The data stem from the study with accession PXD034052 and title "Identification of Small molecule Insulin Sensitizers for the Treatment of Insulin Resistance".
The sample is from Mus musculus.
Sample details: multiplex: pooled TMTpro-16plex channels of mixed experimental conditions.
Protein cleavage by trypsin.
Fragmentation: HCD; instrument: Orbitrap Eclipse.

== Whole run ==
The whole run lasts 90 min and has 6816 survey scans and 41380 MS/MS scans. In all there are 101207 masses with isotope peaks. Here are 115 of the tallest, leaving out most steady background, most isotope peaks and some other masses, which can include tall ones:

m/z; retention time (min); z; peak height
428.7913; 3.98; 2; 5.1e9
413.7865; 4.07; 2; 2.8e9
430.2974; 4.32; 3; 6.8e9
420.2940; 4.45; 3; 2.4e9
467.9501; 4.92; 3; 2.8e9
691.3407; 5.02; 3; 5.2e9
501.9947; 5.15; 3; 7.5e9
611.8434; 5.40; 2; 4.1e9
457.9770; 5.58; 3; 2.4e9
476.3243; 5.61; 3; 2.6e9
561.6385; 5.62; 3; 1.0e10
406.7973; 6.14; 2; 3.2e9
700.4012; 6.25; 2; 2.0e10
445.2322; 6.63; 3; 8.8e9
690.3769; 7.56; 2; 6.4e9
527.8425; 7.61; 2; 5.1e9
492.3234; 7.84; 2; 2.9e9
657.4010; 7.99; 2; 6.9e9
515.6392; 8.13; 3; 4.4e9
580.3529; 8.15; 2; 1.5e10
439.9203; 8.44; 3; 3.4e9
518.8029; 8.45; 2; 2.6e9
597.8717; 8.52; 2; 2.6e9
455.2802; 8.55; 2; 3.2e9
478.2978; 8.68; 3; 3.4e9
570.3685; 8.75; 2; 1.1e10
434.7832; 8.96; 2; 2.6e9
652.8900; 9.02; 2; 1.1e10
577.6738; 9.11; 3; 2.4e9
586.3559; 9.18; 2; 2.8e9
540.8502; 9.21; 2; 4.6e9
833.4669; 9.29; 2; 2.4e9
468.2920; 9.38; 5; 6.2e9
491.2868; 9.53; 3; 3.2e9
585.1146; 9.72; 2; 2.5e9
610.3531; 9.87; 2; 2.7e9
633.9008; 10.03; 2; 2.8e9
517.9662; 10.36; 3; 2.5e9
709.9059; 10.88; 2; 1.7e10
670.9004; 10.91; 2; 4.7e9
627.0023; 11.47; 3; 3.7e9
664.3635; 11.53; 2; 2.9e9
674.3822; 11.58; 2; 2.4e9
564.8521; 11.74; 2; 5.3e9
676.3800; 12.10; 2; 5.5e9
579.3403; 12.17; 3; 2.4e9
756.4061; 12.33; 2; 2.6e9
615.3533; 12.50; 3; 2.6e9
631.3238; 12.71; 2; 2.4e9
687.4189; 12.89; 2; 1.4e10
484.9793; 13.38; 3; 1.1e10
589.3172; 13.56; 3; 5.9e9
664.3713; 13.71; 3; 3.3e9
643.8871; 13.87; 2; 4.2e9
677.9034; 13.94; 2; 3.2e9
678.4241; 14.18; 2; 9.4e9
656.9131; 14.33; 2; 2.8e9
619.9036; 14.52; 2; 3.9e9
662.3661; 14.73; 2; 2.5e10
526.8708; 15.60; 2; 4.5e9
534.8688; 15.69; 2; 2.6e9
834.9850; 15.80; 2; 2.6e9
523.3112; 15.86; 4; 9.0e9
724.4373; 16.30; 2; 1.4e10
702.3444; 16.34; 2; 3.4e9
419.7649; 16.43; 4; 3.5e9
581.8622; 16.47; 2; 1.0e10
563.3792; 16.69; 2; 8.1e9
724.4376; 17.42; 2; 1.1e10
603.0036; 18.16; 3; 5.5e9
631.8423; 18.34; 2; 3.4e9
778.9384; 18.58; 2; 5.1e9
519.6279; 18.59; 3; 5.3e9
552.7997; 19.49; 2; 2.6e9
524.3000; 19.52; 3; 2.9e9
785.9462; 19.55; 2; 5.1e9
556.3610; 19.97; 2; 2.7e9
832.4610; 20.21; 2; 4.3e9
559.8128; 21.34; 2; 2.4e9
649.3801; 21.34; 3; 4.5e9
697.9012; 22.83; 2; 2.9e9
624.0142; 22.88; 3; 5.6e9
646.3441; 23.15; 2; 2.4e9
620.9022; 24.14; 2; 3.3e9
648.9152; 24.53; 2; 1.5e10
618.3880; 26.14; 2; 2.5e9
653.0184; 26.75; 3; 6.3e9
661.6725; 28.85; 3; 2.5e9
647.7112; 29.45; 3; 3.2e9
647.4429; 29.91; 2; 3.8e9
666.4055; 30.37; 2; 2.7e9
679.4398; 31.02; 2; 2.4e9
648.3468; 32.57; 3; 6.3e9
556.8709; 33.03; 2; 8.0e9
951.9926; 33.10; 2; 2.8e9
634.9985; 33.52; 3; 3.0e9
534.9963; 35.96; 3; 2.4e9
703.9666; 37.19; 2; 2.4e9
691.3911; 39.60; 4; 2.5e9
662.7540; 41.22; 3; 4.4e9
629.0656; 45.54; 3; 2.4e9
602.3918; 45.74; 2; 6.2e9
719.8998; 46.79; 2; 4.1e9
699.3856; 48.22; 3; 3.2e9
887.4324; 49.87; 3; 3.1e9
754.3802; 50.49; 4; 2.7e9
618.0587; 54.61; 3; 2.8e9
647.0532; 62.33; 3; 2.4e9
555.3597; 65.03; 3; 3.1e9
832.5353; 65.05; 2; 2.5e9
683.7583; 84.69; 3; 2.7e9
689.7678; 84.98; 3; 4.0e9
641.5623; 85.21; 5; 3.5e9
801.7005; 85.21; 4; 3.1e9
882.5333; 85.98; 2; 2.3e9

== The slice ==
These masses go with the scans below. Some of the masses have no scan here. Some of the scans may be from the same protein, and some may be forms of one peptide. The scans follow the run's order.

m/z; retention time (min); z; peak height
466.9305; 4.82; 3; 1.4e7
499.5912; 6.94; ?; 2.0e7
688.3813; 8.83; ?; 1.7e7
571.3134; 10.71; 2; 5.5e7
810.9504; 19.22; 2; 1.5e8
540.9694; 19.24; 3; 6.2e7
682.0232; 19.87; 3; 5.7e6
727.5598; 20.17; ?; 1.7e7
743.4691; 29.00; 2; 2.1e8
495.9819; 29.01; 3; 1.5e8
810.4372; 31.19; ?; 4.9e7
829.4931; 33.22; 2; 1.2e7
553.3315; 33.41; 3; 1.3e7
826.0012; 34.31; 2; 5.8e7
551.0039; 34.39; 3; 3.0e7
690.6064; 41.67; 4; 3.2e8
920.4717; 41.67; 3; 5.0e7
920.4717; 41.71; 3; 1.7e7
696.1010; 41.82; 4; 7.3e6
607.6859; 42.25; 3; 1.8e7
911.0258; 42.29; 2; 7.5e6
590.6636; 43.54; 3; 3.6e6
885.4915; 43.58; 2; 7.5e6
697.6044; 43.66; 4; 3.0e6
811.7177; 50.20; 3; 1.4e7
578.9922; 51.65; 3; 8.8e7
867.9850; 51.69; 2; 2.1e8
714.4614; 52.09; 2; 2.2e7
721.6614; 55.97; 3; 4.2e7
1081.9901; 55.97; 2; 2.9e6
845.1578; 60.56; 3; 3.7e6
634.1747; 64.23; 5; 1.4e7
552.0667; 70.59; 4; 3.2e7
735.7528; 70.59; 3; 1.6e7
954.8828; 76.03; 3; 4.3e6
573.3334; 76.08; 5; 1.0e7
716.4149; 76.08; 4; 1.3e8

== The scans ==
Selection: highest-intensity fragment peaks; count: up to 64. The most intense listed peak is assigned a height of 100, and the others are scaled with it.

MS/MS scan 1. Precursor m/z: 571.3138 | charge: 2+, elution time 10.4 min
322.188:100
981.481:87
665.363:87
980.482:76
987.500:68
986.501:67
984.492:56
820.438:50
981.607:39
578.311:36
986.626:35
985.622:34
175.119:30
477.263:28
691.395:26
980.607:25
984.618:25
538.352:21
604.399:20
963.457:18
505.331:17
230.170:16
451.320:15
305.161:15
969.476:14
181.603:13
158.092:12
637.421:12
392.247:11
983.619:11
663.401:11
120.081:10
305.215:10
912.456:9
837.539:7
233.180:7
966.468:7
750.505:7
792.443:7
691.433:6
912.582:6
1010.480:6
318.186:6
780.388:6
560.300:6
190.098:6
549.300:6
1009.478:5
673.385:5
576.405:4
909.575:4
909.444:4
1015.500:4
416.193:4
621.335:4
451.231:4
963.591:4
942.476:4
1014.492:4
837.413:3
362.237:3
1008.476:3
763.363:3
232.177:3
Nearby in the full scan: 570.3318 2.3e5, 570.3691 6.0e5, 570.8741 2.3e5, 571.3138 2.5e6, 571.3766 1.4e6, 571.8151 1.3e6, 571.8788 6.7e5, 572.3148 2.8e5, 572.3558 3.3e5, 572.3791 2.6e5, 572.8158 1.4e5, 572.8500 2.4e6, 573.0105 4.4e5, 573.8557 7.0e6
Putative peptide: [TMTpro]-GDTIEFR (secure)
Annotated peaks: 175.12: y1, 322.19: y2, 451.23: y3, 665.36: y5, 780.39: y6, 362.24: b1, 477.26: b2, 578.31: b3, 691.40: b4, 820.44: b5, 158.09: y1-NH3, 305.16: y2-NH3, 763.36: y6-NH3, 560.30: b3-H2O, 673.39: b4-H2O, 663.40: a4, 792.44: a5, 120.08: F immonium, 305.22: cleaved tag

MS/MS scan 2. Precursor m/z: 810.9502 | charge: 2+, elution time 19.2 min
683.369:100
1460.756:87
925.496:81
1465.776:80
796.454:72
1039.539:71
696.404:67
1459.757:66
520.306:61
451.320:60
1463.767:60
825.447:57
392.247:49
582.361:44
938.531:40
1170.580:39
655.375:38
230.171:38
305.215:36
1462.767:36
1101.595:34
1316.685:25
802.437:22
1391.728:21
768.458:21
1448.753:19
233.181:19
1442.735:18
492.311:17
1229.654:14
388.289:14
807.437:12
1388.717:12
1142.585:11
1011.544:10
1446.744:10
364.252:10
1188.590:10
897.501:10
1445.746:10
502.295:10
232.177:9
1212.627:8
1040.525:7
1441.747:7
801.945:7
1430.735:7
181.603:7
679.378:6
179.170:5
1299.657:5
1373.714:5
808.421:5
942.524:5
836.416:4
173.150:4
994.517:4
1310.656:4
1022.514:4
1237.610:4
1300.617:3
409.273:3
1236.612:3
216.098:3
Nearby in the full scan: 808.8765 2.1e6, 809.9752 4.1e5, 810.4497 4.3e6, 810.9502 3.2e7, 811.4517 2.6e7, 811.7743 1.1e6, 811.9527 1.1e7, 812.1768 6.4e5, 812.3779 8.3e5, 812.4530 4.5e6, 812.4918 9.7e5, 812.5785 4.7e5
Putative peptide: [TMTpro]-SQYLENMK[TMTpro] (secure)
Annotated peaks: 451.32: y1, 582.36: y2, 696.40: y3, 825.45: y4, 938.53: y5, 1101.60: y6, 1229.65: y7, 392.25: b1, 520.31: b2, 683.37: b3, 796.45: b4, 925.50: b5, 1039.54: b6, 1170.58: b7, 679.38: y3-NH3, 807.44: y4-H2O, 808.42: y4-NH3, 1212.63: y7-NH3, 502.30: b2-H2O, 1022.51: b6-NH3, 364.25: a1, 492.31: a2, 655.38: a3, 768.46: a4, 897.50: a5, 1011.54: a6, 1142.59: a7, 801.95: precursor-H2O²⁺, 802.44: precursor-NH3²⁺, 305.22: cleaved tag

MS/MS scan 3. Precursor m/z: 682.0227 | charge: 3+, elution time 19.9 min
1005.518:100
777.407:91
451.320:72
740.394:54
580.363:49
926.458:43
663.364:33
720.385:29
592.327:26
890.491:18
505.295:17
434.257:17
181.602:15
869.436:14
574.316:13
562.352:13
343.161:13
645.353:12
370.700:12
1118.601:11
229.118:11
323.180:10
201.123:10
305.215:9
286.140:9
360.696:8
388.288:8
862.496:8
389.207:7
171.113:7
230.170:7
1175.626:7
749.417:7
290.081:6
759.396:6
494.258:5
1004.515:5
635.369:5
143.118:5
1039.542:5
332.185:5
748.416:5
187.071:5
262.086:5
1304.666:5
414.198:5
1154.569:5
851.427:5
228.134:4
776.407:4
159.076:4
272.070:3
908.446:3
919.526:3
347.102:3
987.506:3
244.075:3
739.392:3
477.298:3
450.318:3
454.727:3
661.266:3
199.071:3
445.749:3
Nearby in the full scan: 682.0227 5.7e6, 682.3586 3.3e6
Putative peptide: [TMTpro]-EASAGGLDLGEC[Carbamidomethyl]EK[TMTpro] (secure)
Annotated peaks: 451.32: y1, 580.36: y2, 740.39: y3, 370.70: y3²⁺, 869.44: y4, 926.46: y5, 1039.54: y6, 1154.57: y7, 434.26: b1, 505.30: b2, 592.33: b3, 663.36: b4, 720.39: b5, 777.41: b6, 890.49: b7, 1005.52: b8, 1118.60: b9, 1175.63: b10, 1304.67: b11, 562.35: y2-H2O, 851.43: y4-H2O, 908.45: y5-H2O, 454.73: y5-H2O²⁺, 574.32: b3-H2O, 645.35: b4-H2O, 759.40: b6-H2O, 987.51: b8-H2O, 477.30: a2, 635.37: a4, 749.42: a6, 862.50: a7, 143.12: internal GL-CO, 159.08: internal AS, 171.11: internal GL, 187.07: internal GE, 201.12: internal LD-CO, 228.13: internal GGL, 229.12: internal LD, 262.09: internal EC[Carbamidomethyl]-CO, 272.07: internal EC[Carbamidomethyl]-H2O, 286.14: internal GLD, 290.08: internal EC[Carbamidomethyl], 343.16: internal GGLD, 347.10: internal GEC[Carbamidomethyl], 305.22: cleaved tag

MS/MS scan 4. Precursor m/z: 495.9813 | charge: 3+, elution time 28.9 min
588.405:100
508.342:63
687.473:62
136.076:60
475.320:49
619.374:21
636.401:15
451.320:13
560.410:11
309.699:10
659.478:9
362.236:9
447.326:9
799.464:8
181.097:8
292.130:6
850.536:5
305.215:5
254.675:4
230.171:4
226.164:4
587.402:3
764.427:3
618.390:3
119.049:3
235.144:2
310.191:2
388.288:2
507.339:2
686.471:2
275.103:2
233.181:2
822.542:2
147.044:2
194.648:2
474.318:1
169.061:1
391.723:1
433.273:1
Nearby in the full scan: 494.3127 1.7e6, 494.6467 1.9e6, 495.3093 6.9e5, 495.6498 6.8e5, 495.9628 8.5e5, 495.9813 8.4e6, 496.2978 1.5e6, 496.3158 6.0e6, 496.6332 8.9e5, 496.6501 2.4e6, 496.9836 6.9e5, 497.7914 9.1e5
Putative peptide: [TMTpro]-GLLVYQGK[TMTpro] (secure)
Annotated peaks: 451.32: y1, 226.16: y1²⁺, 508.34: y2, 254.68: y2²⁺, 636.40: y3, 799.46: y4, 362.24: b1, 475.32: b2, 588.41: b3, 687.47: b4, 850.54: b5, 618.39: y3-H2O, 619.37: y3-NH3, 310.19: y3-NH3²⁺, 391.72: y4-NH3²⁺, 447.33: a2, 560.41: a3, 659.48: a4, 822.54: a5, 292.13: internal YQ, 136.08: Y immonium, 305.22: cleaved tag

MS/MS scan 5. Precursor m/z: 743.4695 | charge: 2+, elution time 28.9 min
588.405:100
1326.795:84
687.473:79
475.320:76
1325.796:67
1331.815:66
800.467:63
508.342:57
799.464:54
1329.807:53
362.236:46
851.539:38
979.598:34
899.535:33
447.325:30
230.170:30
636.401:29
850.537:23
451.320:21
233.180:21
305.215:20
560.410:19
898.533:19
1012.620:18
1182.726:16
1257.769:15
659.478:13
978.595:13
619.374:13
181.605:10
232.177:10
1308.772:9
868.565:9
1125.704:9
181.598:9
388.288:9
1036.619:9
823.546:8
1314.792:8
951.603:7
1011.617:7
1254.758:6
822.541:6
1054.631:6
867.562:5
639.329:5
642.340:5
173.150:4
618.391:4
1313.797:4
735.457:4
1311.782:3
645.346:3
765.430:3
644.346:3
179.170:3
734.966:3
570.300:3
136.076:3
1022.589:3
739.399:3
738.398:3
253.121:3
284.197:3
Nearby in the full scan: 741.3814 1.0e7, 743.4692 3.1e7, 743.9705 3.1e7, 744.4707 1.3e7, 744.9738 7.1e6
Same neutral mass as scan 4, at another charge and at about the same time. Recurring here: scan 4's b2, b3, b4, b5, y1, y2, y3 and y4.
Putative peptide: [TMTpro]-GLLVYQGK[TMTpro] (secure)
Annotated peaks: 451.32: y1, 508.34: y2, 636.40: y3, 799.46: y4, 898.53: y5, 1011.62: y6, 362.24: b1, 475.32: b2, 588.41: b3, 687.47: b4, 850.54: b5, 978.60: b6, 618.39: y3-H2O, 619.37: y3-NH3, 447.33: a2, 560.41: a3, 659.48: a4, 822.54: a5, 136.08: Y immonium, 305.22: cleaved tag

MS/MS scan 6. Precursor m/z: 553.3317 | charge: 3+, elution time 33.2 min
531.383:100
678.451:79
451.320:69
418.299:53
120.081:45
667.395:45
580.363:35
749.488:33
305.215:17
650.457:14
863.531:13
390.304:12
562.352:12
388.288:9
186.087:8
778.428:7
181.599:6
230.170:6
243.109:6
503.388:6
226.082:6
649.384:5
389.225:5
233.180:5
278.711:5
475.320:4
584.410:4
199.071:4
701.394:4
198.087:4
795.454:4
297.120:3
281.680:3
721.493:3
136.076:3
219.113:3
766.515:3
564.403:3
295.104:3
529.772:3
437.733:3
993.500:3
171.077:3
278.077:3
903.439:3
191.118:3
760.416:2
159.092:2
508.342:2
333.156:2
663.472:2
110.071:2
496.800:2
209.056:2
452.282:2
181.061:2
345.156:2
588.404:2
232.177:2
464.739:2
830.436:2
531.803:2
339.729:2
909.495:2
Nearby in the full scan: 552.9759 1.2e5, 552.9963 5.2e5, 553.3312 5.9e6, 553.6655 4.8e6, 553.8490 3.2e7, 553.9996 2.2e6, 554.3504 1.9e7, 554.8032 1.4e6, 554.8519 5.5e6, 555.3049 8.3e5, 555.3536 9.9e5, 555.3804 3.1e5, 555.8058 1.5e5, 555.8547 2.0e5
Putative peptide: [TMTpro]-LLFANQSEK[TMTpro] (secure)
Annotated peaks: 451.32: y1, 580.36: y2, 667.40: y3, 795.45: y4, 909.50: y5, 418.30: b1, 531.38: b2, 678.45: b3, 749.49: b4, 863.53: b5, 562.35: y2-H2O, 281.68: y2-H2O²⁺, 649.38: y3-H2O, 778.43: y4-NH3, 389.23: y4-H2O²⁺, 390.30: a1, 503.39: a2, 650.46: a3, 721.49: a4, 186.09: internal AN, 191.12: internal FA-CO, 219.11: internal FA, 243.11: internal NQ, 333.16: internal FAN, 120.08: F immonium, 305.22: cleaved tag

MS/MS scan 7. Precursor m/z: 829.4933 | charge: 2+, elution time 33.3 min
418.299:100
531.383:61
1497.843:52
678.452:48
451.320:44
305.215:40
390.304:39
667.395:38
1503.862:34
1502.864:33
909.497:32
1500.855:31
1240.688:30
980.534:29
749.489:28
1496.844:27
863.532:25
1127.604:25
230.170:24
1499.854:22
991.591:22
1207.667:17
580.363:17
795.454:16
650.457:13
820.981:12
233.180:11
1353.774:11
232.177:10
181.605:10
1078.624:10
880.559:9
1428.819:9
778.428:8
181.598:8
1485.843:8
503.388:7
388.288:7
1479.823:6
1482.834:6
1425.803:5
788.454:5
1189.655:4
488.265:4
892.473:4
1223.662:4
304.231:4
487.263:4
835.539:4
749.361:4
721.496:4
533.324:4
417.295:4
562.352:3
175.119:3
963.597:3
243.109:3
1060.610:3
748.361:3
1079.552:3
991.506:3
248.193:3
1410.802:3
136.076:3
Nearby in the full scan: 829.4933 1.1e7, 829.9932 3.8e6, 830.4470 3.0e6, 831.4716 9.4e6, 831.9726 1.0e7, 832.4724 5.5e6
Same neutral mass as scan 6, at another charge and at about the same time. The peaks in common include that scan's b3, b4, b5, y1, y2, y3, y4 and y5.
Putative peptide: [TMTpro]-LLFANQSEK[TMTpro] (secure)
Annotated peaks: 451.32: y1, 580.36: y2, 667.40: y3, 795.45: y4, 909.50: y5, 980.53: y6, 1127.60: y7, 1240.69: y8, 418.30: b1, 531.38: b2, 678.45: b3, 749.49: b4, 863.53: b5, 991.59: b6, 1078.62: b7, 1207.67: b8, 562.35: y2-H2O, 778.43: y4-NH3, 892.47: y5-NH3, 1223.66: y8-NH3, 1060.61: b7-H2O, 1189.66: b8-H2O, 390.30: a1, 503.39: a2, 650.46: a3, 721.50: a4, 835.54: a5, 963.60: a6, 820.98: precursor-NH3²⁺, 243.11: internal NQ, 305.22: cleaved tag

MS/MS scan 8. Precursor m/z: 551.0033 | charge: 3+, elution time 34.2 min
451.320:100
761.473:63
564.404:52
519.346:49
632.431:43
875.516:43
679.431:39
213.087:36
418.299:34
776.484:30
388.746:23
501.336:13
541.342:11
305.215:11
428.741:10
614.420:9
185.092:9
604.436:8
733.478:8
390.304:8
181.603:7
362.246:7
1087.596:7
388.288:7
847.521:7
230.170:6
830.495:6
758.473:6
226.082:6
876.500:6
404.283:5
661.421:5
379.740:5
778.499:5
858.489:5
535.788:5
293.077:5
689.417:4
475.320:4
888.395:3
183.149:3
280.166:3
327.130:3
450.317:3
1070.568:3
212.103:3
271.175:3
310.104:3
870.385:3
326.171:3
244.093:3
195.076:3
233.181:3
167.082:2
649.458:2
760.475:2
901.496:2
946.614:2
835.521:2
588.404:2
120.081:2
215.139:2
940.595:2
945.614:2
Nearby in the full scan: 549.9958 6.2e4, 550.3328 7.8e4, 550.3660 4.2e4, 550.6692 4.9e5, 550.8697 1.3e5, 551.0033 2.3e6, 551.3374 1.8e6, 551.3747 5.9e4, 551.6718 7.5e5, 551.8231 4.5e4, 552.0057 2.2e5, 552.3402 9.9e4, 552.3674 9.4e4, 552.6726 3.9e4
Putative peptide: [TMTpro]-ITLENPDIK[TMTpro] (secure)
Annotated peaks: 451.32: y1, 564.40: y2, 679.43: y3, 776.48: y4, 388.75: y4²⁺, 418.30: b1, 519.35: b2, 632.43: b3, 761.47: b4, 875.52: b5, 1087.60: b7, 661.42: y3-H2O, 758.47: y4-H2O, 379.74: y4-H2O²⁺, 501.34: b2-H2O, 614.42: b3-H2O, 858.49: b5-NH3, 1070.57: b7-NH3, 390.30: a1, 604.44: a3, 733.48: a4, 847.52: a5, 185.09: internal PD-CO, 212.10: internal NP, 213.09: internal PD, 215.14: internal TL, 226.08: internal EN-H2O, 244.09: internal EN, 326.17: internal PDI, 327.13: internal NPD, 305.22: cleaved tag

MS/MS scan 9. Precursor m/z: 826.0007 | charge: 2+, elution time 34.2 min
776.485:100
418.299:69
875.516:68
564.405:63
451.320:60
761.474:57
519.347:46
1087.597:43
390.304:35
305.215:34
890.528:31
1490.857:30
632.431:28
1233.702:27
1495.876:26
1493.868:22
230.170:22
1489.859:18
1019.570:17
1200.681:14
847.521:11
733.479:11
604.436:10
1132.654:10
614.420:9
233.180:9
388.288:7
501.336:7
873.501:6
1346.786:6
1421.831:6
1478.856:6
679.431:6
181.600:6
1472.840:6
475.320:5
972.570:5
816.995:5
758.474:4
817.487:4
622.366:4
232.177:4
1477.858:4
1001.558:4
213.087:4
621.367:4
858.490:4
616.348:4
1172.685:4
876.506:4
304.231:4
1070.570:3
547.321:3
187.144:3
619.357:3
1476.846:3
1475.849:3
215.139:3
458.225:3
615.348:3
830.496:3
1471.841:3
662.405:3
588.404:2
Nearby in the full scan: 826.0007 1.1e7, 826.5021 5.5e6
Same neutral mass as scan 8, at another charge and at about the same time. The peaks in common include scan 8's b3, b4, b5, b7, y1, y2, y3 and y4.
Putative peptide: [TMTpro]-ITLENPDIK[TMTpro] (secure)
Annotated peaks: 451.32: y1, 564.41: y2, 679.43: y3, 776.49: y4, 890.53: y5, 1019.57: y6, 1132.65: y7, 1233.70: y8, 418.30: b1, 519.35: b2, 632.43: b3, 761.47: b4, 875.52: b5, 972.57: b6, 1087.60: b7, 1200.68: b8, 662.41: y3-NH3, 758.47: y4-H2O, 873.50: y5-NH3, 1001.56: y6-H2O, 501.34: b2-H2O, 614.42: b3-H2O, 858.49: b5-NH3, 1070.57: b7-NH3, 390.30: a1, 604.44: a3, 733.48: a4, 847.52: a5, 1172.69: a8, 817.00: precursor-H2O²⁺, 817.49: precursor-NH3²⁺, 187.14: internal TL-CO, 213.09: internal PD, 215.14: internal TL, 458.23: internal TLEN, 305.22: cleaved tag

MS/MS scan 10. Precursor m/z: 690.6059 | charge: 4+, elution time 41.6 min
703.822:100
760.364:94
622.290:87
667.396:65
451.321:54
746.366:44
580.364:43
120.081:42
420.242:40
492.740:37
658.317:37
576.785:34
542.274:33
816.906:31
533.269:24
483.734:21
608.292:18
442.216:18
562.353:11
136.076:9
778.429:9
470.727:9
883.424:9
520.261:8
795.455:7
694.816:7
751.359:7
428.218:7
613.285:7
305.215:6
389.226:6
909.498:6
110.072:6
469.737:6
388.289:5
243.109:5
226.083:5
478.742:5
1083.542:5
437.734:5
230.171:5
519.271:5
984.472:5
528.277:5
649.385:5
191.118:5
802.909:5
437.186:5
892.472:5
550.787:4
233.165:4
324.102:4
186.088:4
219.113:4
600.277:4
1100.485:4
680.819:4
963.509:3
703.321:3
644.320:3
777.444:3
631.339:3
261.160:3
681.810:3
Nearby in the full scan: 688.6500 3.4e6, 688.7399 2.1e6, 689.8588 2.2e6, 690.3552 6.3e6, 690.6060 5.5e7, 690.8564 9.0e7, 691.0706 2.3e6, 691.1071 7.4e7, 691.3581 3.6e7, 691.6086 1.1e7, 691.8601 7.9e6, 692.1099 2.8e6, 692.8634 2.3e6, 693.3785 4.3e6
Relative to scan 6, this peptide measures about 1101.42 Da heavier. Recurring here: scan 6's y1, y2, y3, y4 and y5.
Putative peptide: [TMTpro]-DPNDHTVC[Carbamidomethyl]YLLFANQSEK[TMTpro] (secure)
Annotated peaks: 451.32: y1, 580.36: y2, 667.40: y3, 795.46: y4, 909.50: y5, 420.24: b1, 631.34: b3, 746.37: b4, 883.42: b5, 442.22: b5²⁺, 984.47: b6, 492.74: b6²⁺, 1083.54: b7, 542.27: b7²⁺, 622.29: b8²⁺, 703.82: b9²⁺, 760.36: b10²⁺, 816.91: b11²⁺, 562.35: y2-H2O, 649.39: y3-H2O, 777.44: y4-H2O, 778.43: y4-NH3, 389.23: y4-H2O²⁺, 892.47: y5-NH3, 963.51: y6-NH3, 483.73: b6-H2O²⁺, 533.27: b7-H2O²⁺, 613.29: b8-H2O²⁺, 694.82: b9-H2O²⁺, 751.36: b10-H2O²⁺, 186.09: internal AN, 191.12: internal FA-CO, 219.11: internal FA, 233.17: internal LF-CO, 243.11: internal NQ, 261.16: internal LF, 324.10: internal C[Carbamidomethyl]Y, 437.19: internal C[Carbamidomethyl]YL, 110.07: H immonium, 120.08: F immonium, 136.08: Y immonium, 305.22: cleaved tag

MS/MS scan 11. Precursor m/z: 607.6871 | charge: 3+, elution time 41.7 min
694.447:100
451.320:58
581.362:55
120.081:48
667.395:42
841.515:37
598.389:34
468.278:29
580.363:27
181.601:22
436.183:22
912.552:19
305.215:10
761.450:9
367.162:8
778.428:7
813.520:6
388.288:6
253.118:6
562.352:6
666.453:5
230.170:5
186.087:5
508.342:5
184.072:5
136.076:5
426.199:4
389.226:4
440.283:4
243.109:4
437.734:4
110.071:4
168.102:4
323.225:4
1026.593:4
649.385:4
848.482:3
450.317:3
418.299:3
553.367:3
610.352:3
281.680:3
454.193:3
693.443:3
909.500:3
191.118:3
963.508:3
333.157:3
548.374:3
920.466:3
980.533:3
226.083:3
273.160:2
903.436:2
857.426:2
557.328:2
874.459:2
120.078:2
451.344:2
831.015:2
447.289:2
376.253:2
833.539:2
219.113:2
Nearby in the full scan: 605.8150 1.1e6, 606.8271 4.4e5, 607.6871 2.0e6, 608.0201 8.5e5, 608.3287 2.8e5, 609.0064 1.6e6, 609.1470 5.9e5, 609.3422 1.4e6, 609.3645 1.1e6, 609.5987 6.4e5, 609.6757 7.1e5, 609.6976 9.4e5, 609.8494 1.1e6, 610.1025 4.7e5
Compared with scan 6, this peptide measures about 163.07 Da heavier. Shared peaks include scan 6's y1, y2, y3 and y5. Shifted by that mass: scan 6's b1 to 581.36 (b2 here), b2 to 694.45 (b3 here), b3 to 841.52 (b4 here), b4 to 912.55 (b5 here), b5 to 1026.59 (b6 here).
Putative peptide: [TMTpro]-YLLFANQSEK[TMTpro] (secure)
Annotated peaks: 451.32: y1, 580.36: y2, 667.40: y3, 909.50: y5, 980.53: y6, 468.28: b1, 581.36: b2, 694.45: b3, 841.52: b4, 912.55: b5, 1026.59: b6, 562.35: y2-H2O, 281.68: y2-H2O²⁺, 649.39: y3-H2O, 778.43: y4-NH3, 389.23: y4-H2O²⁺, 963.51: y6-NH3, 440.28: a1, 553.37: a2, 666.45: a3, 813.52: a4, 186.09: internal AN, 191.12: internal FA-CO, 219.11: internal FA, 243.11: internal NQ, 333.16: internal FAN, 120.08: F immonium, 136.08: Y immonium, 305.22: cleaved tag

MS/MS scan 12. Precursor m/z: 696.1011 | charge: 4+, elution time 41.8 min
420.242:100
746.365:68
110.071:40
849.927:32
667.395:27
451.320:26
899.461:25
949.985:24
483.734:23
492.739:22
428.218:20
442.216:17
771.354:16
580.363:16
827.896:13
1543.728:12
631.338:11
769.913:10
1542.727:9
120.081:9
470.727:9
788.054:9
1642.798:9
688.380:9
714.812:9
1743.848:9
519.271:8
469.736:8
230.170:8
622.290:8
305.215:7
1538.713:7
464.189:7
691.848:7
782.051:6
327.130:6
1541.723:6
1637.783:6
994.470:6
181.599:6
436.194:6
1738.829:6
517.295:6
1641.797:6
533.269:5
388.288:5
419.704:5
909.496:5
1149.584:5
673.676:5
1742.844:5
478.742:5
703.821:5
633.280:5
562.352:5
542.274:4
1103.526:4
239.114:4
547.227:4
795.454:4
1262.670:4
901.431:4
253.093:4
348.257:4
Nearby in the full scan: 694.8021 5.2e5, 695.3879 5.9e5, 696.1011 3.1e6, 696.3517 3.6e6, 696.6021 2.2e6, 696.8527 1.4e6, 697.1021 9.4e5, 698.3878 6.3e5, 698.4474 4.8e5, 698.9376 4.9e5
Putative peptide: no reliable match

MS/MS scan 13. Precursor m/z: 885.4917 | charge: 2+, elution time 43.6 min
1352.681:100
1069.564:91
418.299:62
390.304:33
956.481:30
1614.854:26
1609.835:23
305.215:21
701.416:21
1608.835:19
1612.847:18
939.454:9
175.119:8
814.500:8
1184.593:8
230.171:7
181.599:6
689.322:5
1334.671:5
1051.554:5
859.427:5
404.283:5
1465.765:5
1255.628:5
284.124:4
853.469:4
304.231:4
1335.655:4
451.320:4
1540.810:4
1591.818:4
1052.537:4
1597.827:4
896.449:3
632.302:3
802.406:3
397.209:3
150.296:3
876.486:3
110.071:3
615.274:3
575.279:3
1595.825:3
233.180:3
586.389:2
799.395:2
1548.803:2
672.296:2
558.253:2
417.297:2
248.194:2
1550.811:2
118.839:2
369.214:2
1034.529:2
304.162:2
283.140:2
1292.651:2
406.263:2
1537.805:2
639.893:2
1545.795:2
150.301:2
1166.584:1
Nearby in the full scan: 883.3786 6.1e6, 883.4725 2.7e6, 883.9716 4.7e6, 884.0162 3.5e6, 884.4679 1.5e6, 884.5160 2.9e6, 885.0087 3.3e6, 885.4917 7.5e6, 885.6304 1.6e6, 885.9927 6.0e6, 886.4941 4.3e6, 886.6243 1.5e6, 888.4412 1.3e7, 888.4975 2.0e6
Putative peptide: [TMTpro]-LPADLPGLGGPSSER (secure)
Annotated peaks: 175.12: y1, 304.16: y2, 575.28: y5, 632.30: y6, 689.32: y7, 802.41: y8, 859.43: y9, 956.48: y10, 1069.56: y11, 1184.59: y12, 1255.63: y13, 1352.68: y14, 418.30: b1, 586.39: b3, 701.42: b4, 814.50: b5, 558.25: y5-NH3, 615.27: y6-NH3, 672.30: y7-NH3, 939.45: y10-NH3, 1051.55: y11-H2O, 1052.54: y11-NH3, 1166.58: y12-H2O, 1334.67: y14-H2O, 1335.66: y14-NH3, 390.30: a1, 876.49: precursor-H2O²⁺, 284.12: internal PAD, 397.21: internal PADL, 305.22: cleaved tag

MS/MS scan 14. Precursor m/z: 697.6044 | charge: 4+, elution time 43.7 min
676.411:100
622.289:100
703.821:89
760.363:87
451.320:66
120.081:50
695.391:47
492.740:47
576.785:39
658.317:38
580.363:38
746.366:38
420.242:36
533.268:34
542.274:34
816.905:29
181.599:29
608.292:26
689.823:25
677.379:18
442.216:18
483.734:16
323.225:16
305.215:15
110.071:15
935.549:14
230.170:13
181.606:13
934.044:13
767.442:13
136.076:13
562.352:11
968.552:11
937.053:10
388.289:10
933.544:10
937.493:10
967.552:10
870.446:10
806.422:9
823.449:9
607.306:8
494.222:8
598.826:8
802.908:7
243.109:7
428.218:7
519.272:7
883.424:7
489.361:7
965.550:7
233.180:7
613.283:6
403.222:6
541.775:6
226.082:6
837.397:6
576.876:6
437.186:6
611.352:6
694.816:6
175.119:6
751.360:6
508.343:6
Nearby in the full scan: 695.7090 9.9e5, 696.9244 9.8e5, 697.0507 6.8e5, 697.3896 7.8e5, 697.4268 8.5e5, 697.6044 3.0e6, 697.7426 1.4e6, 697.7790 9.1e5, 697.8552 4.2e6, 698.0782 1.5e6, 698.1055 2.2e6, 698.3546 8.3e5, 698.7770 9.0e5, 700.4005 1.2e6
Against scan 10, the neutral mass is about 27.99 Da heavier. The peaks in common include that scan's b6²⁺, b7²⁺, b8²⁺, b9²⁺, b10²⁺, b11²⁺, y1 and y2. Moved by the same mass: that scan's y3 to 695.39, y4 to 823.45, y5 to 937.49.
Putative peptide: [TMTpro]-DPNDHTVC[Carbamidomethyl]YLLFANQS[Formyl]EK[TMTpro] (probable)
Annotated peaks: 451.32: y1, 580.36: y2, 695.39: y3, 823.45: y4, 937.49: y5, 420.24: b1, 746.37: b4, 883.42: b5, 442.22: b5²⁺, 492.74: b6²⁺, 542.27: b7²⁺, 622.29: b8²⁺, 703.82: b9²⁺, 760.36: b10²⁺, 816.91: b11²⁺, 562.35: y2-H2O, 677.38: y3-H2O, 806.42: y4-NH3, 403.22: y4-H2O²⁺, 483.73: b6-H2O²⁺, 533.27: b7-H2O²⁺, 613.28: b8-H2O²⁺, 694.82: b9-H2O²⁺, 751.36: b10-H2O²⁺, 243.11: internal NQ, 437.19: internal C[Carbamidomethyl]YL, 110.07: H immonium, 120.08: F immonium, 136.08: Y immonium, 305.22: cleaved tag

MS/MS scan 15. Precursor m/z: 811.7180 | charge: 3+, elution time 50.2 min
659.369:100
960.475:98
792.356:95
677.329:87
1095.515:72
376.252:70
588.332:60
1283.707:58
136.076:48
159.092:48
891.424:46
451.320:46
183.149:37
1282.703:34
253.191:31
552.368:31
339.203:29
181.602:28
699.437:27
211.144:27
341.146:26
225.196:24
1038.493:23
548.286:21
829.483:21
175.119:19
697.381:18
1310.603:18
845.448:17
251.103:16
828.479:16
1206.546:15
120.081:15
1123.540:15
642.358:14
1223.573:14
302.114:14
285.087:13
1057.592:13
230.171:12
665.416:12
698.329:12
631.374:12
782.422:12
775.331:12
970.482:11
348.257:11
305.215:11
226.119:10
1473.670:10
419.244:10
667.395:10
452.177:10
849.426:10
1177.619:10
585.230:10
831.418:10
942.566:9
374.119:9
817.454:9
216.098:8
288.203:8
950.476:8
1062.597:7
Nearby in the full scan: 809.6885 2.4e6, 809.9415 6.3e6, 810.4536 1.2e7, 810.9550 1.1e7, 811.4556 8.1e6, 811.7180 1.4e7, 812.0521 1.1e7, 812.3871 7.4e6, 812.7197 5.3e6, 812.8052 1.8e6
Putative peptide: [TMTpro]-APDAWDYSQGFVN[Deamidated]EEMIR (secure)
Annotated peaks: 175.12: y1, 288.20: y2, 419.24: y3, 548.29: y4, 677.33: y5, 792.36: y6, 891.42: y7, 1038.49: y8, 1095.52: y9, 1223.57: y10, 1310.60: y11, 1473.67: y12, 376.25: b1, 588.33: b3, 659.37: b4, 845.45: b5, 960.48: b6, 1123.54: b7, 775.33: y6-NH3, 1206.55: y10-NH3, 348.26: a1, 631.37: a4, 817.45: a5, 216.10: internal SQ, 251.10: internal YS, 302.11: internal WD, 374.12: internal N[Deamidated]EE, 585.23: internal PDAWD, 120.08: F immonium, 136.08: Y immonium, 159.09: W immonium, 305.22: cleaved tag

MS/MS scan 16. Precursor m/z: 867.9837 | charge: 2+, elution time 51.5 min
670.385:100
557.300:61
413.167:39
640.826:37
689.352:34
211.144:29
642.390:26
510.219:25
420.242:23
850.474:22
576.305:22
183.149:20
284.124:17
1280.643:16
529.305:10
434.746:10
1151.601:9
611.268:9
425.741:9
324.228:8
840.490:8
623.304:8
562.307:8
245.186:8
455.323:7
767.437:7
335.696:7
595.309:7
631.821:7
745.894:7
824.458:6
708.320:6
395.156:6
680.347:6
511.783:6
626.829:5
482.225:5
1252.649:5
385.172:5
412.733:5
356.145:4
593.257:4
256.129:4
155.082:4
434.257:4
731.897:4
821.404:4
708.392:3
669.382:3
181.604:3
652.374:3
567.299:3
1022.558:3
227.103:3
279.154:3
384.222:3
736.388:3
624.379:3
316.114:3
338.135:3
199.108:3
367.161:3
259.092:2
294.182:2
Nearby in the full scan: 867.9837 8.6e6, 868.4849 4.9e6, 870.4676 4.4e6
Putative peptide: [TMTpro]-DHLPTPGEEPLIL (secure)
Annotated peaks: 245.19: y2, 455.32: y4, 420.24: b1, 557.30: b2, 670.39: b3, 767.44: b4, 1022.56: b7, 511.78: b7²⁺, 1151.60: b8, 576.31: b8²⁺, 1280.64: b9, 640.83: b9²⁺, 689.35: b10²⁺, 745.89: b11²⁺, 652.37: b3-H2O, 850.47: b5-H2O, 567.30: b8-H2O²⁺, 631.82: b9-H2O²⁺, 680.35: b10-H2O²⁺, 529.31: a2, 642.39: a3, 1252.65: a9, 155.08: internal PG, 183.15: internal LP-CO, 199.11: internal PT, 211.14: internal LP, 227.10: internal EP, 256.13: internal TPG, 259.09: internal EE, 284.12: internal PGE, 316.11: internal GEE, 324.23: internal PLI, 338.14: internal EEP-H2O, 356.15: internal EEP, 385.17: internal TPGE, 413.17: internal PGEE, 482.23: internal PTPGE, 510.22: internal PGEEP, 611.27: internal PTPGEE, 623.30: internal PGEEPL

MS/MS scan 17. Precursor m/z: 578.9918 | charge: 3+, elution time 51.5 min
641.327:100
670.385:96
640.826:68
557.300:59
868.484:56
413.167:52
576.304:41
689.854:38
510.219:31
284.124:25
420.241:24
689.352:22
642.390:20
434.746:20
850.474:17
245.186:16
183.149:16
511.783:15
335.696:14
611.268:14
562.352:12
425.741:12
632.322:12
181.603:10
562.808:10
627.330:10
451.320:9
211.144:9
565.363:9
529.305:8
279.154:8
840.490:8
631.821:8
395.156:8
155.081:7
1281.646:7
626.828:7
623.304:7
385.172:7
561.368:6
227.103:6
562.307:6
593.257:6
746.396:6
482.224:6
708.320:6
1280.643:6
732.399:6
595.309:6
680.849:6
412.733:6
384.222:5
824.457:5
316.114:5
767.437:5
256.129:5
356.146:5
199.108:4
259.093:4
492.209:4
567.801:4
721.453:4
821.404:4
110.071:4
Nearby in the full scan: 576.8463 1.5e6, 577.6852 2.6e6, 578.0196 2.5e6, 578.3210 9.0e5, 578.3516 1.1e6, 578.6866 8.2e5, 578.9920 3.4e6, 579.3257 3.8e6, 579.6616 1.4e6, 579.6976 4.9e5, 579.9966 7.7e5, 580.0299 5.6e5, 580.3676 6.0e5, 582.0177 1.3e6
Same neutral mass as scan 16, in a different charge state and at about the same time. Recurring here: that scan's b3, b4, b7²⁺, b8²⁺, b9, b9²⁺, b10²⁺ and y2.
Putative peptide: [TMTpro]-DHLPTPGEEPLIL (secure)
Annotated peaks: 245.19: y2, 420.24: b1, 557.30: b2, 279.15: b2²⁺, 670.39: b3, 335.70: b3²⁺, 767.44: b4, 384.22: b4²⁺, 868.48: b5, 434.75: b5²⁺, 511.78: b7²⁺, 576.30: b8²⁺, 1280.64: b9, 640.83: b9²⁺, 689.35: b10²⁺, 850.47: b5-H2O, 425.74: b5-H2O²⁺, 631.82: b9-H2O²⁺, 529.31: a2, 642.39: a3, 840.49: a5, 155.08: internal PG, 183.15: internal LP-CO, 199.11: internal PT, 211.14: internal LP, 227.10: internal EP, 256.13: internal TPG, 259.09: internal EE, 284.12: internal PGE, 316.11: internal GEE, 356.15: internal EEP, 385.17: internal TPGE, 413.17: internal PGEE, 482.22: internal PTPGE, 510.22: internal PGEEP, 611.27: internal PTPGEE, 623.30: internal PGEEPL, 110.07: H immonium, 632.32: b9-H2O²⁺ iso1, 641.33: b9²⁺ iso1, 1281.65: b9 iso1

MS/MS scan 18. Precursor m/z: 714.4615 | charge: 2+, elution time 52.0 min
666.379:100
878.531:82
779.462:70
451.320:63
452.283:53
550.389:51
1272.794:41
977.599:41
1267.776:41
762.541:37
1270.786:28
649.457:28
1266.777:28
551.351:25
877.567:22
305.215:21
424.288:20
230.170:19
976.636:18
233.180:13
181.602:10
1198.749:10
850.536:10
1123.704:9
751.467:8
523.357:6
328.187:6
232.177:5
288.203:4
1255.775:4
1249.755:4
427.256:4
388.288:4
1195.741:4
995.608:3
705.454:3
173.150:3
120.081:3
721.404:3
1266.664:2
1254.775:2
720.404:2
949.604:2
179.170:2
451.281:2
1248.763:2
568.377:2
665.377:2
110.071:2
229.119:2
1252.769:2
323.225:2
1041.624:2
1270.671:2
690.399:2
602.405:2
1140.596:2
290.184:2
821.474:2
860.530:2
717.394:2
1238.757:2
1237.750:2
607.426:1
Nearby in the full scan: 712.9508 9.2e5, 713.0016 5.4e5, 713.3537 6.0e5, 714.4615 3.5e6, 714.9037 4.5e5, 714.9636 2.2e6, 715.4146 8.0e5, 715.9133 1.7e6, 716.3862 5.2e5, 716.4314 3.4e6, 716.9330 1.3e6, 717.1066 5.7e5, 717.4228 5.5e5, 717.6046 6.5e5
Putative peptide: [TMTpro]-FVDLVVK[TMTpro] (secure)
Annotated peaks: 451.32: y1, 550.39: y2, 649.46: y3, 762.54: y4, 877.57: y5, 976.64: y6, 452.28: b1, 551.35: b2, 666.38: b3, 779.46: b4, 878.53: b5, 977.60: b6, 424.29: a1, 523.36: a2, 751.47: a4, 850.54: a5, 949.60: a6, 705.45: precursor-H2O²⁺, 229.12: internal DL, 328.19: internal VDL, 427.26: internal VDLV, 120.08: F immonium, 305.22: cleaved tag

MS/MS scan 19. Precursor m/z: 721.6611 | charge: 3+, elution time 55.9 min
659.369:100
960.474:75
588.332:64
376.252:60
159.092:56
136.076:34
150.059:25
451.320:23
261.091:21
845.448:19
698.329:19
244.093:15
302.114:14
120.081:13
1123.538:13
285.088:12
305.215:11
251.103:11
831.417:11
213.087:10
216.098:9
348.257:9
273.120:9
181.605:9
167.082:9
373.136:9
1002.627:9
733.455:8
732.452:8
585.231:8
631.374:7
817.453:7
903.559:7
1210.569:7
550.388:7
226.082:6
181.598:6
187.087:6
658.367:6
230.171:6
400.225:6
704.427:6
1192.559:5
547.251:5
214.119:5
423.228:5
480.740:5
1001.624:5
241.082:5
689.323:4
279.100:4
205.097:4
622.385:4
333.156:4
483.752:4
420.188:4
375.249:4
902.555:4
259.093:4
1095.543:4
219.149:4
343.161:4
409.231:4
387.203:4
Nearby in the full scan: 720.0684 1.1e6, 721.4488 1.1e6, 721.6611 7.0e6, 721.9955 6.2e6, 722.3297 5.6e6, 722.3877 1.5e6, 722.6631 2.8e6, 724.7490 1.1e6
Relative to scan 15, the neutral mass is about 270.17 Da lighter. Shared peaks include that scan's b1, b3, b4, b5, b6 and b7.
Putative peptide: [TMTpro]-APDAWDYSQGFVNEEM (secure)
Annotated peaks: 150.06: y1, 279.10: y2, 376.25: b1, 588.33: b3, 659.37: b4, 845.45: b5, 960.47: b6, 1123.54: b7, 1210.57: b8, 261.09: y2-H2O, 1192.56: b8-H2O, 348.26: a1, 631.37: a4, 817.45: a5, 1095.54: a7, 205.10: internal GF, 213.09: internal PD, 214.12: internal VN, 216.10: internal SQ, 226.08: internal NE-H2O, 241.08: internal EE-H2O, 244.09: internal NE, 251.10: internal YS, 259.09: internal EE, 273.12: internal SQG, 302.11: internal WD, 333.16: internal QGF, 343.16: internal VNE, 373.14: internal NEE, 420.19: internal SQGF, 585.23: internal PDAWD, 120.08: F immonium, 136.08: Y immonium, 159.09: W immonium, 305.22: cleaved tag

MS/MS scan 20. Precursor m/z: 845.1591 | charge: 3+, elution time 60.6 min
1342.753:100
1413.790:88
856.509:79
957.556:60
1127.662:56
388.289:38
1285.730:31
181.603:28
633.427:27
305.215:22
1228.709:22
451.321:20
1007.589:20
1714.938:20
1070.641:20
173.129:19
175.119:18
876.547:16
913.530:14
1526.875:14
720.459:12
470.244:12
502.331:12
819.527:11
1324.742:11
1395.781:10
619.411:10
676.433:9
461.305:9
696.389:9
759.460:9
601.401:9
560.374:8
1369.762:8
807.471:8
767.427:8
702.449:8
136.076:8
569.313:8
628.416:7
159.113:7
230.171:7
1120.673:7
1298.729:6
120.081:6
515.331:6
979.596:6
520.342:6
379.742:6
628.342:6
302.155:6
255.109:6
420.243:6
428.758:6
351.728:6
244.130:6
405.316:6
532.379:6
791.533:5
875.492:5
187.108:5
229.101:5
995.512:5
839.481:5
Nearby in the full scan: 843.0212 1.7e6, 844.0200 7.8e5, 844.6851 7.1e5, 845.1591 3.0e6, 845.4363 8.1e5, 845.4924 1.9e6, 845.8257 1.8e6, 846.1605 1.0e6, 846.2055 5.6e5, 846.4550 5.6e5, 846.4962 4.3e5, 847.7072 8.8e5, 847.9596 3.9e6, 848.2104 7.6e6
Putative peptide: TVK[TMTpro]SVGMIAGGTGITPMLQVIR (secure)
Annotated peaks: 175.12: y1, 515.33: y4, 628.42: y5, 759.46: y6, 856.51: y7, 428.76: y7²⁺, 957.56: y8, 1070.64: y9, 1127.66: y10, 1228.71: y11, 1285.73: y12, 1342.75: y13, 1413.79: y14, 1526.88: y15, 1714.94: y17, 633.43: b3, 720.46: b4, 819.53: b5, 876.55: b6, 1007.59: b7, 1120.67: b8, 839.48: b15²⁺, 420.24: y7-NH3²⁺, 1324.74: y13-H2O, 1395.78: y14-H2O, 702.45: b4-H2O, 351.73: b4-H2O²⁺, 173.13: a2, 791.53: a5, 979.60: a7, 159.11: internal SV-CO, 187.11: internal SV, 229.10: internal PM, 244.13: internal SVG, 302.16: internal GMI, 470.24: internal PMLQ, 502.33: internal K[TMTpro]S-H2O, 520.34: internal K[TMTpro]S, 532.38: internal VK[TMTpro], 569.31: internal PMLQV, 601.40: internal VK[TMTpro]S-H2O, 619.41: internal VK[TMTpro]S, 676.43: internal K[TMTpro]SVG, 305.22: cleaved tag

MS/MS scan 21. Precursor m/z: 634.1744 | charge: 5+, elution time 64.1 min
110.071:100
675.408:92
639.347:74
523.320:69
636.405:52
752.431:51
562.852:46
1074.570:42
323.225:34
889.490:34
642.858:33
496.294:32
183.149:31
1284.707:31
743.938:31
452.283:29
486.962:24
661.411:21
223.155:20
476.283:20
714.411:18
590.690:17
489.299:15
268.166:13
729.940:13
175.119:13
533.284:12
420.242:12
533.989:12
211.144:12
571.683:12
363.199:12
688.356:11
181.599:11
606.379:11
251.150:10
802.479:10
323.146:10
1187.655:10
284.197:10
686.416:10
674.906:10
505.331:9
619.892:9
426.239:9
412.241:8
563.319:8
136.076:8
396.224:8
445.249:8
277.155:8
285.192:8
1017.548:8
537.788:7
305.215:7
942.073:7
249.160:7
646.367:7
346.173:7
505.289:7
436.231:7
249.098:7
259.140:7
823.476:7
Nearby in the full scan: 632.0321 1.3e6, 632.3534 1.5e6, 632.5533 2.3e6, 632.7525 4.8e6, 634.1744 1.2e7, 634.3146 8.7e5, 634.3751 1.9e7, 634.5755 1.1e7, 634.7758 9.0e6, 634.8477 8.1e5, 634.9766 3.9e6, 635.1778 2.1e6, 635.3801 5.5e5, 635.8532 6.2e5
Putative peptide: [TMTpro]-FRFALPSPQHILGLPIGQHIYLSTR with an M+1 precursor (probable)
Annotated peaks: 175.12: y1, 363.20: y3, 476.28: y4, 639.35: y5, 752.43: y6, 889.49: y7, 445.25: y7²⁺, 1017.55: y8, 1074.57: y9, 537.79: y9²⁺, 1187.66: y10, 1284.71: y11, 642.86: y11²⁺, 452.28: b1, 259.14: y2-NH3, 346.17: y3-NH3, 268.17: internal GLP, 284.20: internal ILG, 323.15: internal GQH, 396.22: internal PIGQ, 436.23: internal IGQH, 533.28: internal PIGQH, 646.37: internal PQHILG, 110.07: H immonium, 136.08: Y immonium, 305.22: cleaved tag

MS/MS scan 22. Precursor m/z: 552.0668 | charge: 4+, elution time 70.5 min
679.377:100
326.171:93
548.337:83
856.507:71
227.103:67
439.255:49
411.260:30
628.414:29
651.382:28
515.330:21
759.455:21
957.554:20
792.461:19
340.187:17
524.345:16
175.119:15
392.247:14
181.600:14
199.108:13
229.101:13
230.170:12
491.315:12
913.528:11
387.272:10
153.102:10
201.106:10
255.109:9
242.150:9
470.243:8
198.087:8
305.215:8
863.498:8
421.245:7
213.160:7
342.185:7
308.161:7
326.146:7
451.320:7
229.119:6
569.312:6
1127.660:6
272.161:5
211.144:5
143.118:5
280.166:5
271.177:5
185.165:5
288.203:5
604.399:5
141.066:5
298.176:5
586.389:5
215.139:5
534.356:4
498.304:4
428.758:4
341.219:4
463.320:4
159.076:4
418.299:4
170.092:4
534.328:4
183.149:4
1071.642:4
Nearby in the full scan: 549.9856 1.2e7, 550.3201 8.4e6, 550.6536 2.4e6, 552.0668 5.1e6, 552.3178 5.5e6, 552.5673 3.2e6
Compared with scan 20, the neutral mass is about 328.22 Da lighter. The peaks in common include that scan's y1, y4, y5, y6, y7, y7²⁺, y8 and y10. Moved by the same mass: scan 20's b4 to 392.25 (b1 here), b5 to 491.32 (b2 here), b6 to 548.34 (b3 here), b7 to 679.38 (b4 here), b8 to 792.46 (b5 here).
Putative peptide: [TMTpro]-SVGMIAGGTGITPMLQVIR (secure)
Annotated peaks: 175.12: y1, 288.20: y2, 387.27: y3, 515.33: y4, 628.41: y5, 759.46: y6, 856.51: y7, 428.76: y7²⁺, 957.55: y8, 1127.66: y10, 392.25: b1, 491.32: b2, 548.34: b3, 679.38: b4, 792.46: b5, 863.50: b6, 271.18: y2-NH3, 498.30: y4-NH3, 463.32: a2, 651.38: a4, 141.07: internal GT-H2O, 159.08: internal GT, 185.17: internal VI-CO, 199.11: internal TP, 201.11: internal PM-CO, 213.16: internal VI, 215.14: internal IT, 229.10: internal PM, 242.15: internal LQ, 272.16: internal TGI, 341.22: internal LQV, 342.19: internal PML, 470.24: internal PMLQ, 569.31: internal PMLQV, 305.22: cleaved tag

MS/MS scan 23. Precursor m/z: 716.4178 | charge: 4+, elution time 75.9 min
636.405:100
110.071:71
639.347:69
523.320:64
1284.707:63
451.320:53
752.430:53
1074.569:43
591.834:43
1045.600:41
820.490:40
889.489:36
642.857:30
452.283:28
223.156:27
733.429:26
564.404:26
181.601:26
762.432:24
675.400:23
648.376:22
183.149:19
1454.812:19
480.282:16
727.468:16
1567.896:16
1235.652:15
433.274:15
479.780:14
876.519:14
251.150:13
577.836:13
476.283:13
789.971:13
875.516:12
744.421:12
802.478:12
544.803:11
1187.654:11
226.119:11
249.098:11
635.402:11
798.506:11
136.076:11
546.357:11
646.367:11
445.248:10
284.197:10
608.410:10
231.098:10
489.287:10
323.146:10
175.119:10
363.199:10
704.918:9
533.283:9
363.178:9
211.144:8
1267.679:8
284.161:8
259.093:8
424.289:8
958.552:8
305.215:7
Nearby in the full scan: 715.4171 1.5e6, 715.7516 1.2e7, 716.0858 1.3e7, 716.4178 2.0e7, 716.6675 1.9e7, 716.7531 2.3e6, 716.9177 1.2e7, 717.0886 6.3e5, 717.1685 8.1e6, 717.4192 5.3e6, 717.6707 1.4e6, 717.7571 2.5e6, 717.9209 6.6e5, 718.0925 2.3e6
Putative peptide: [TMTpro]-FALPSPQHILGLPIGQHIYLSTR (secure)
Annotated peaks: 175.12: y1, 363.20: y3, 476.28: y4, 639.35: y5, 752.43: y6, 889.49: y7, 445.25: y7²⁺, 1074.57: y9, 1187.65: y10, 1284.71: y11, 642.86: y11²⁺, 1454.81: y13, 1567.90: y14, 452.28: b1, 523.32: b2, 636.41: b3, 820.49: b5, 1045.60: b7, 591.83: b8²⁺, 648.38: b9²⁺, 704.92: b10²⁺, 733.43: b11²⁺, 789.97: b12²⁺, 1267.68: y11-NH3, 802.48: b5-H2O, 424.29: a1, 608.41: a3, 183.15: internal LP-CO, 211.14: internal LP, 223.16: internal HI-CO, 226.12: internal PQ, 251.15: internal HI, 284.20: internal ILG, 323.15: internal GQH, 363.18: internal PQH, 533.28: internal PIGQH, 646.37: internal PQHILG, 110.07: H immonium, 136.08: Y immonium, 305.22: cleaved tag

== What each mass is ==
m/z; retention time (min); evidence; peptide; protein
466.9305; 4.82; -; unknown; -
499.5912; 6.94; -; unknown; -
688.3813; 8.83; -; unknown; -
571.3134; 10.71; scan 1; [TMTpro]-GDTIEFR; Cyb5r3
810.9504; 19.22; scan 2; [TMTpro]-SQYLENMK[TMTpro]; Cyb5r3
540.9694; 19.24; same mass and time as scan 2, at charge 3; [TMTpro]-SQYLENMK[TMTpro]; Cyb5r3
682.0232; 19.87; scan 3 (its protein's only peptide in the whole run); [TMTpro]-EASAGGLDLGEC[Carbamidomethyl]EK[TMTpro]; Ciz1 (rests on one peptide)
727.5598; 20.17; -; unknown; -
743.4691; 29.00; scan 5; [TMTpro]-GLLVYQGK[TMTpro]; Cyb5r3
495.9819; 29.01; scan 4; [TMTpro]-GLLVYQGK[TMTpro]; Cyb5r3
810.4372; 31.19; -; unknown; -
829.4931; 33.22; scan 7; [TMTpro]-LLFANQSEK[TMTpro]; Cyb5r3
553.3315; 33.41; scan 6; [TMTpro]-LLFANQSEK[TMTpro]; Cyb5r3
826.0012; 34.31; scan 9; [TMTpro]-ITLENPDIK[TMTpro]; Cyb5r3
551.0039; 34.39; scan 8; [TMTpro]-ITLENPDIK[TMTpro]; Cyb5r3
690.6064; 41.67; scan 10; [TMTpro]-DPNDHTVC[Carbamidomethyl]YLLFANQSEK[TMTpro]; Cyb5r3
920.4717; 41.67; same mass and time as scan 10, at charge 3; [TMTpro]-DPNDHTVC[Carbamidomethyl]YLLFANQSEK[TMTpro]; Cyb5r3
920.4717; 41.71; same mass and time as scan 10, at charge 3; [TMTpro]-DPNDHTVC[Carbamidomethyl]YLLFANQSEK[TMTpro]; Cyb5r3
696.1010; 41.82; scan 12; unknown; -
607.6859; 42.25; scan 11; [TMTpro]-YLLFANQSEK[TMTpro]; Cyb5r3
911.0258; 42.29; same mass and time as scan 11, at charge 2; [TMTpro]-YLLFANQSEK[TMTpro]; Cyb5r3
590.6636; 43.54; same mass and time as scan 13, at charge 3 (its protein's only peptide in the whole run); [TMTpro]-LPADLPGLGGPSSER; Helq (rests on one peptide)
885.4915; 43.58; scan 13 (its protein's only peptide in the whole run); [TMTpro]-LPADLPGLGGPSSER; Helq (rests on one peptide)
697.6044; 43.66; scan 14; [TMTpro]-DPNDHTVC[Carbamidomethyl]YLLFANQS[Formyl]EK[TMTpro]; Cyb5r3
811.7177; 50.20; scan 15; [TMTpro]-APDAWDYSQGFVN[Deamidated]EEMIR; Cyb5r3
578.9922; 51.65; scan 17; [TMTpro]-DHLPTPGEEPLIL; Cyb5r3
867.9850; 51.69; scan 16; [TMTpro]-DHLPTPGEEPLIL; Cyb5r3
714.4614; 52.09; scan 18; [TMTpro]-FVDLVVK[TMTpro]; Cyb5r3
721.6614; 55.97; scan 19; [TMTpro]-APDAWDYSQGFVNEEM; Cyb5r3
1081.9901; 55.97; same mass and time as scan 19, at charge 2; [TMTpro]-APDAWDYSQGFVNEEM; Cyb5r3
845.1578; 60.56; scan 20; TVK[TMTpro]SVGMIAGGTGITPMLQVIR; Cyb5r3
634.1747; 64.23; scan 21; [TMTpro]-FRFALPSPQHILGLPIGQHIYLSTR with an M+1 precursor; Cyb5r3
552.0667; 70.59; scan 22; [TMTpro]-SVGMIAGGTGITPMLQVIR; Cyb5r3
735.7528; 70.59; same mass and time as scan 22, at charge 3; [TMTpro]-SVGMIAGGTGITPMLQVIR; Cyb5r3
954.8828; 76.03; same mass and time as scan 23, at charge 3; [TMTpro]-FALPSPQHILGLPIGQHIYLSTR; Cyb5r3
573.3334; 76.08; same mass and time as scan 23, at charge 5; [TMTpro]-FALPSPQHILGLPIGQHIYLSTR; Cyb5r3
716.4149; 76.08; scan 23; [TMTpro]-FALPSPQHILGLPIGQHIYLSTR; Cyb5r3

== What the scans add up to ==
- Scans 1, 2, 4, 5, 6, 7, 8, 9, 10, 11, 14, 15, 16, 17, 18, 19, 20, 21, 22 and 23: 15 peptides of NADH-cytochrome b5 reductase 3 (Cyb5r3, Q9DCN2). These scans cover residues 34-42, 60-84, 105-111, 128-135, 137-143, 147-154, 171-192, 197-214 and 242-272 of its 301 residues.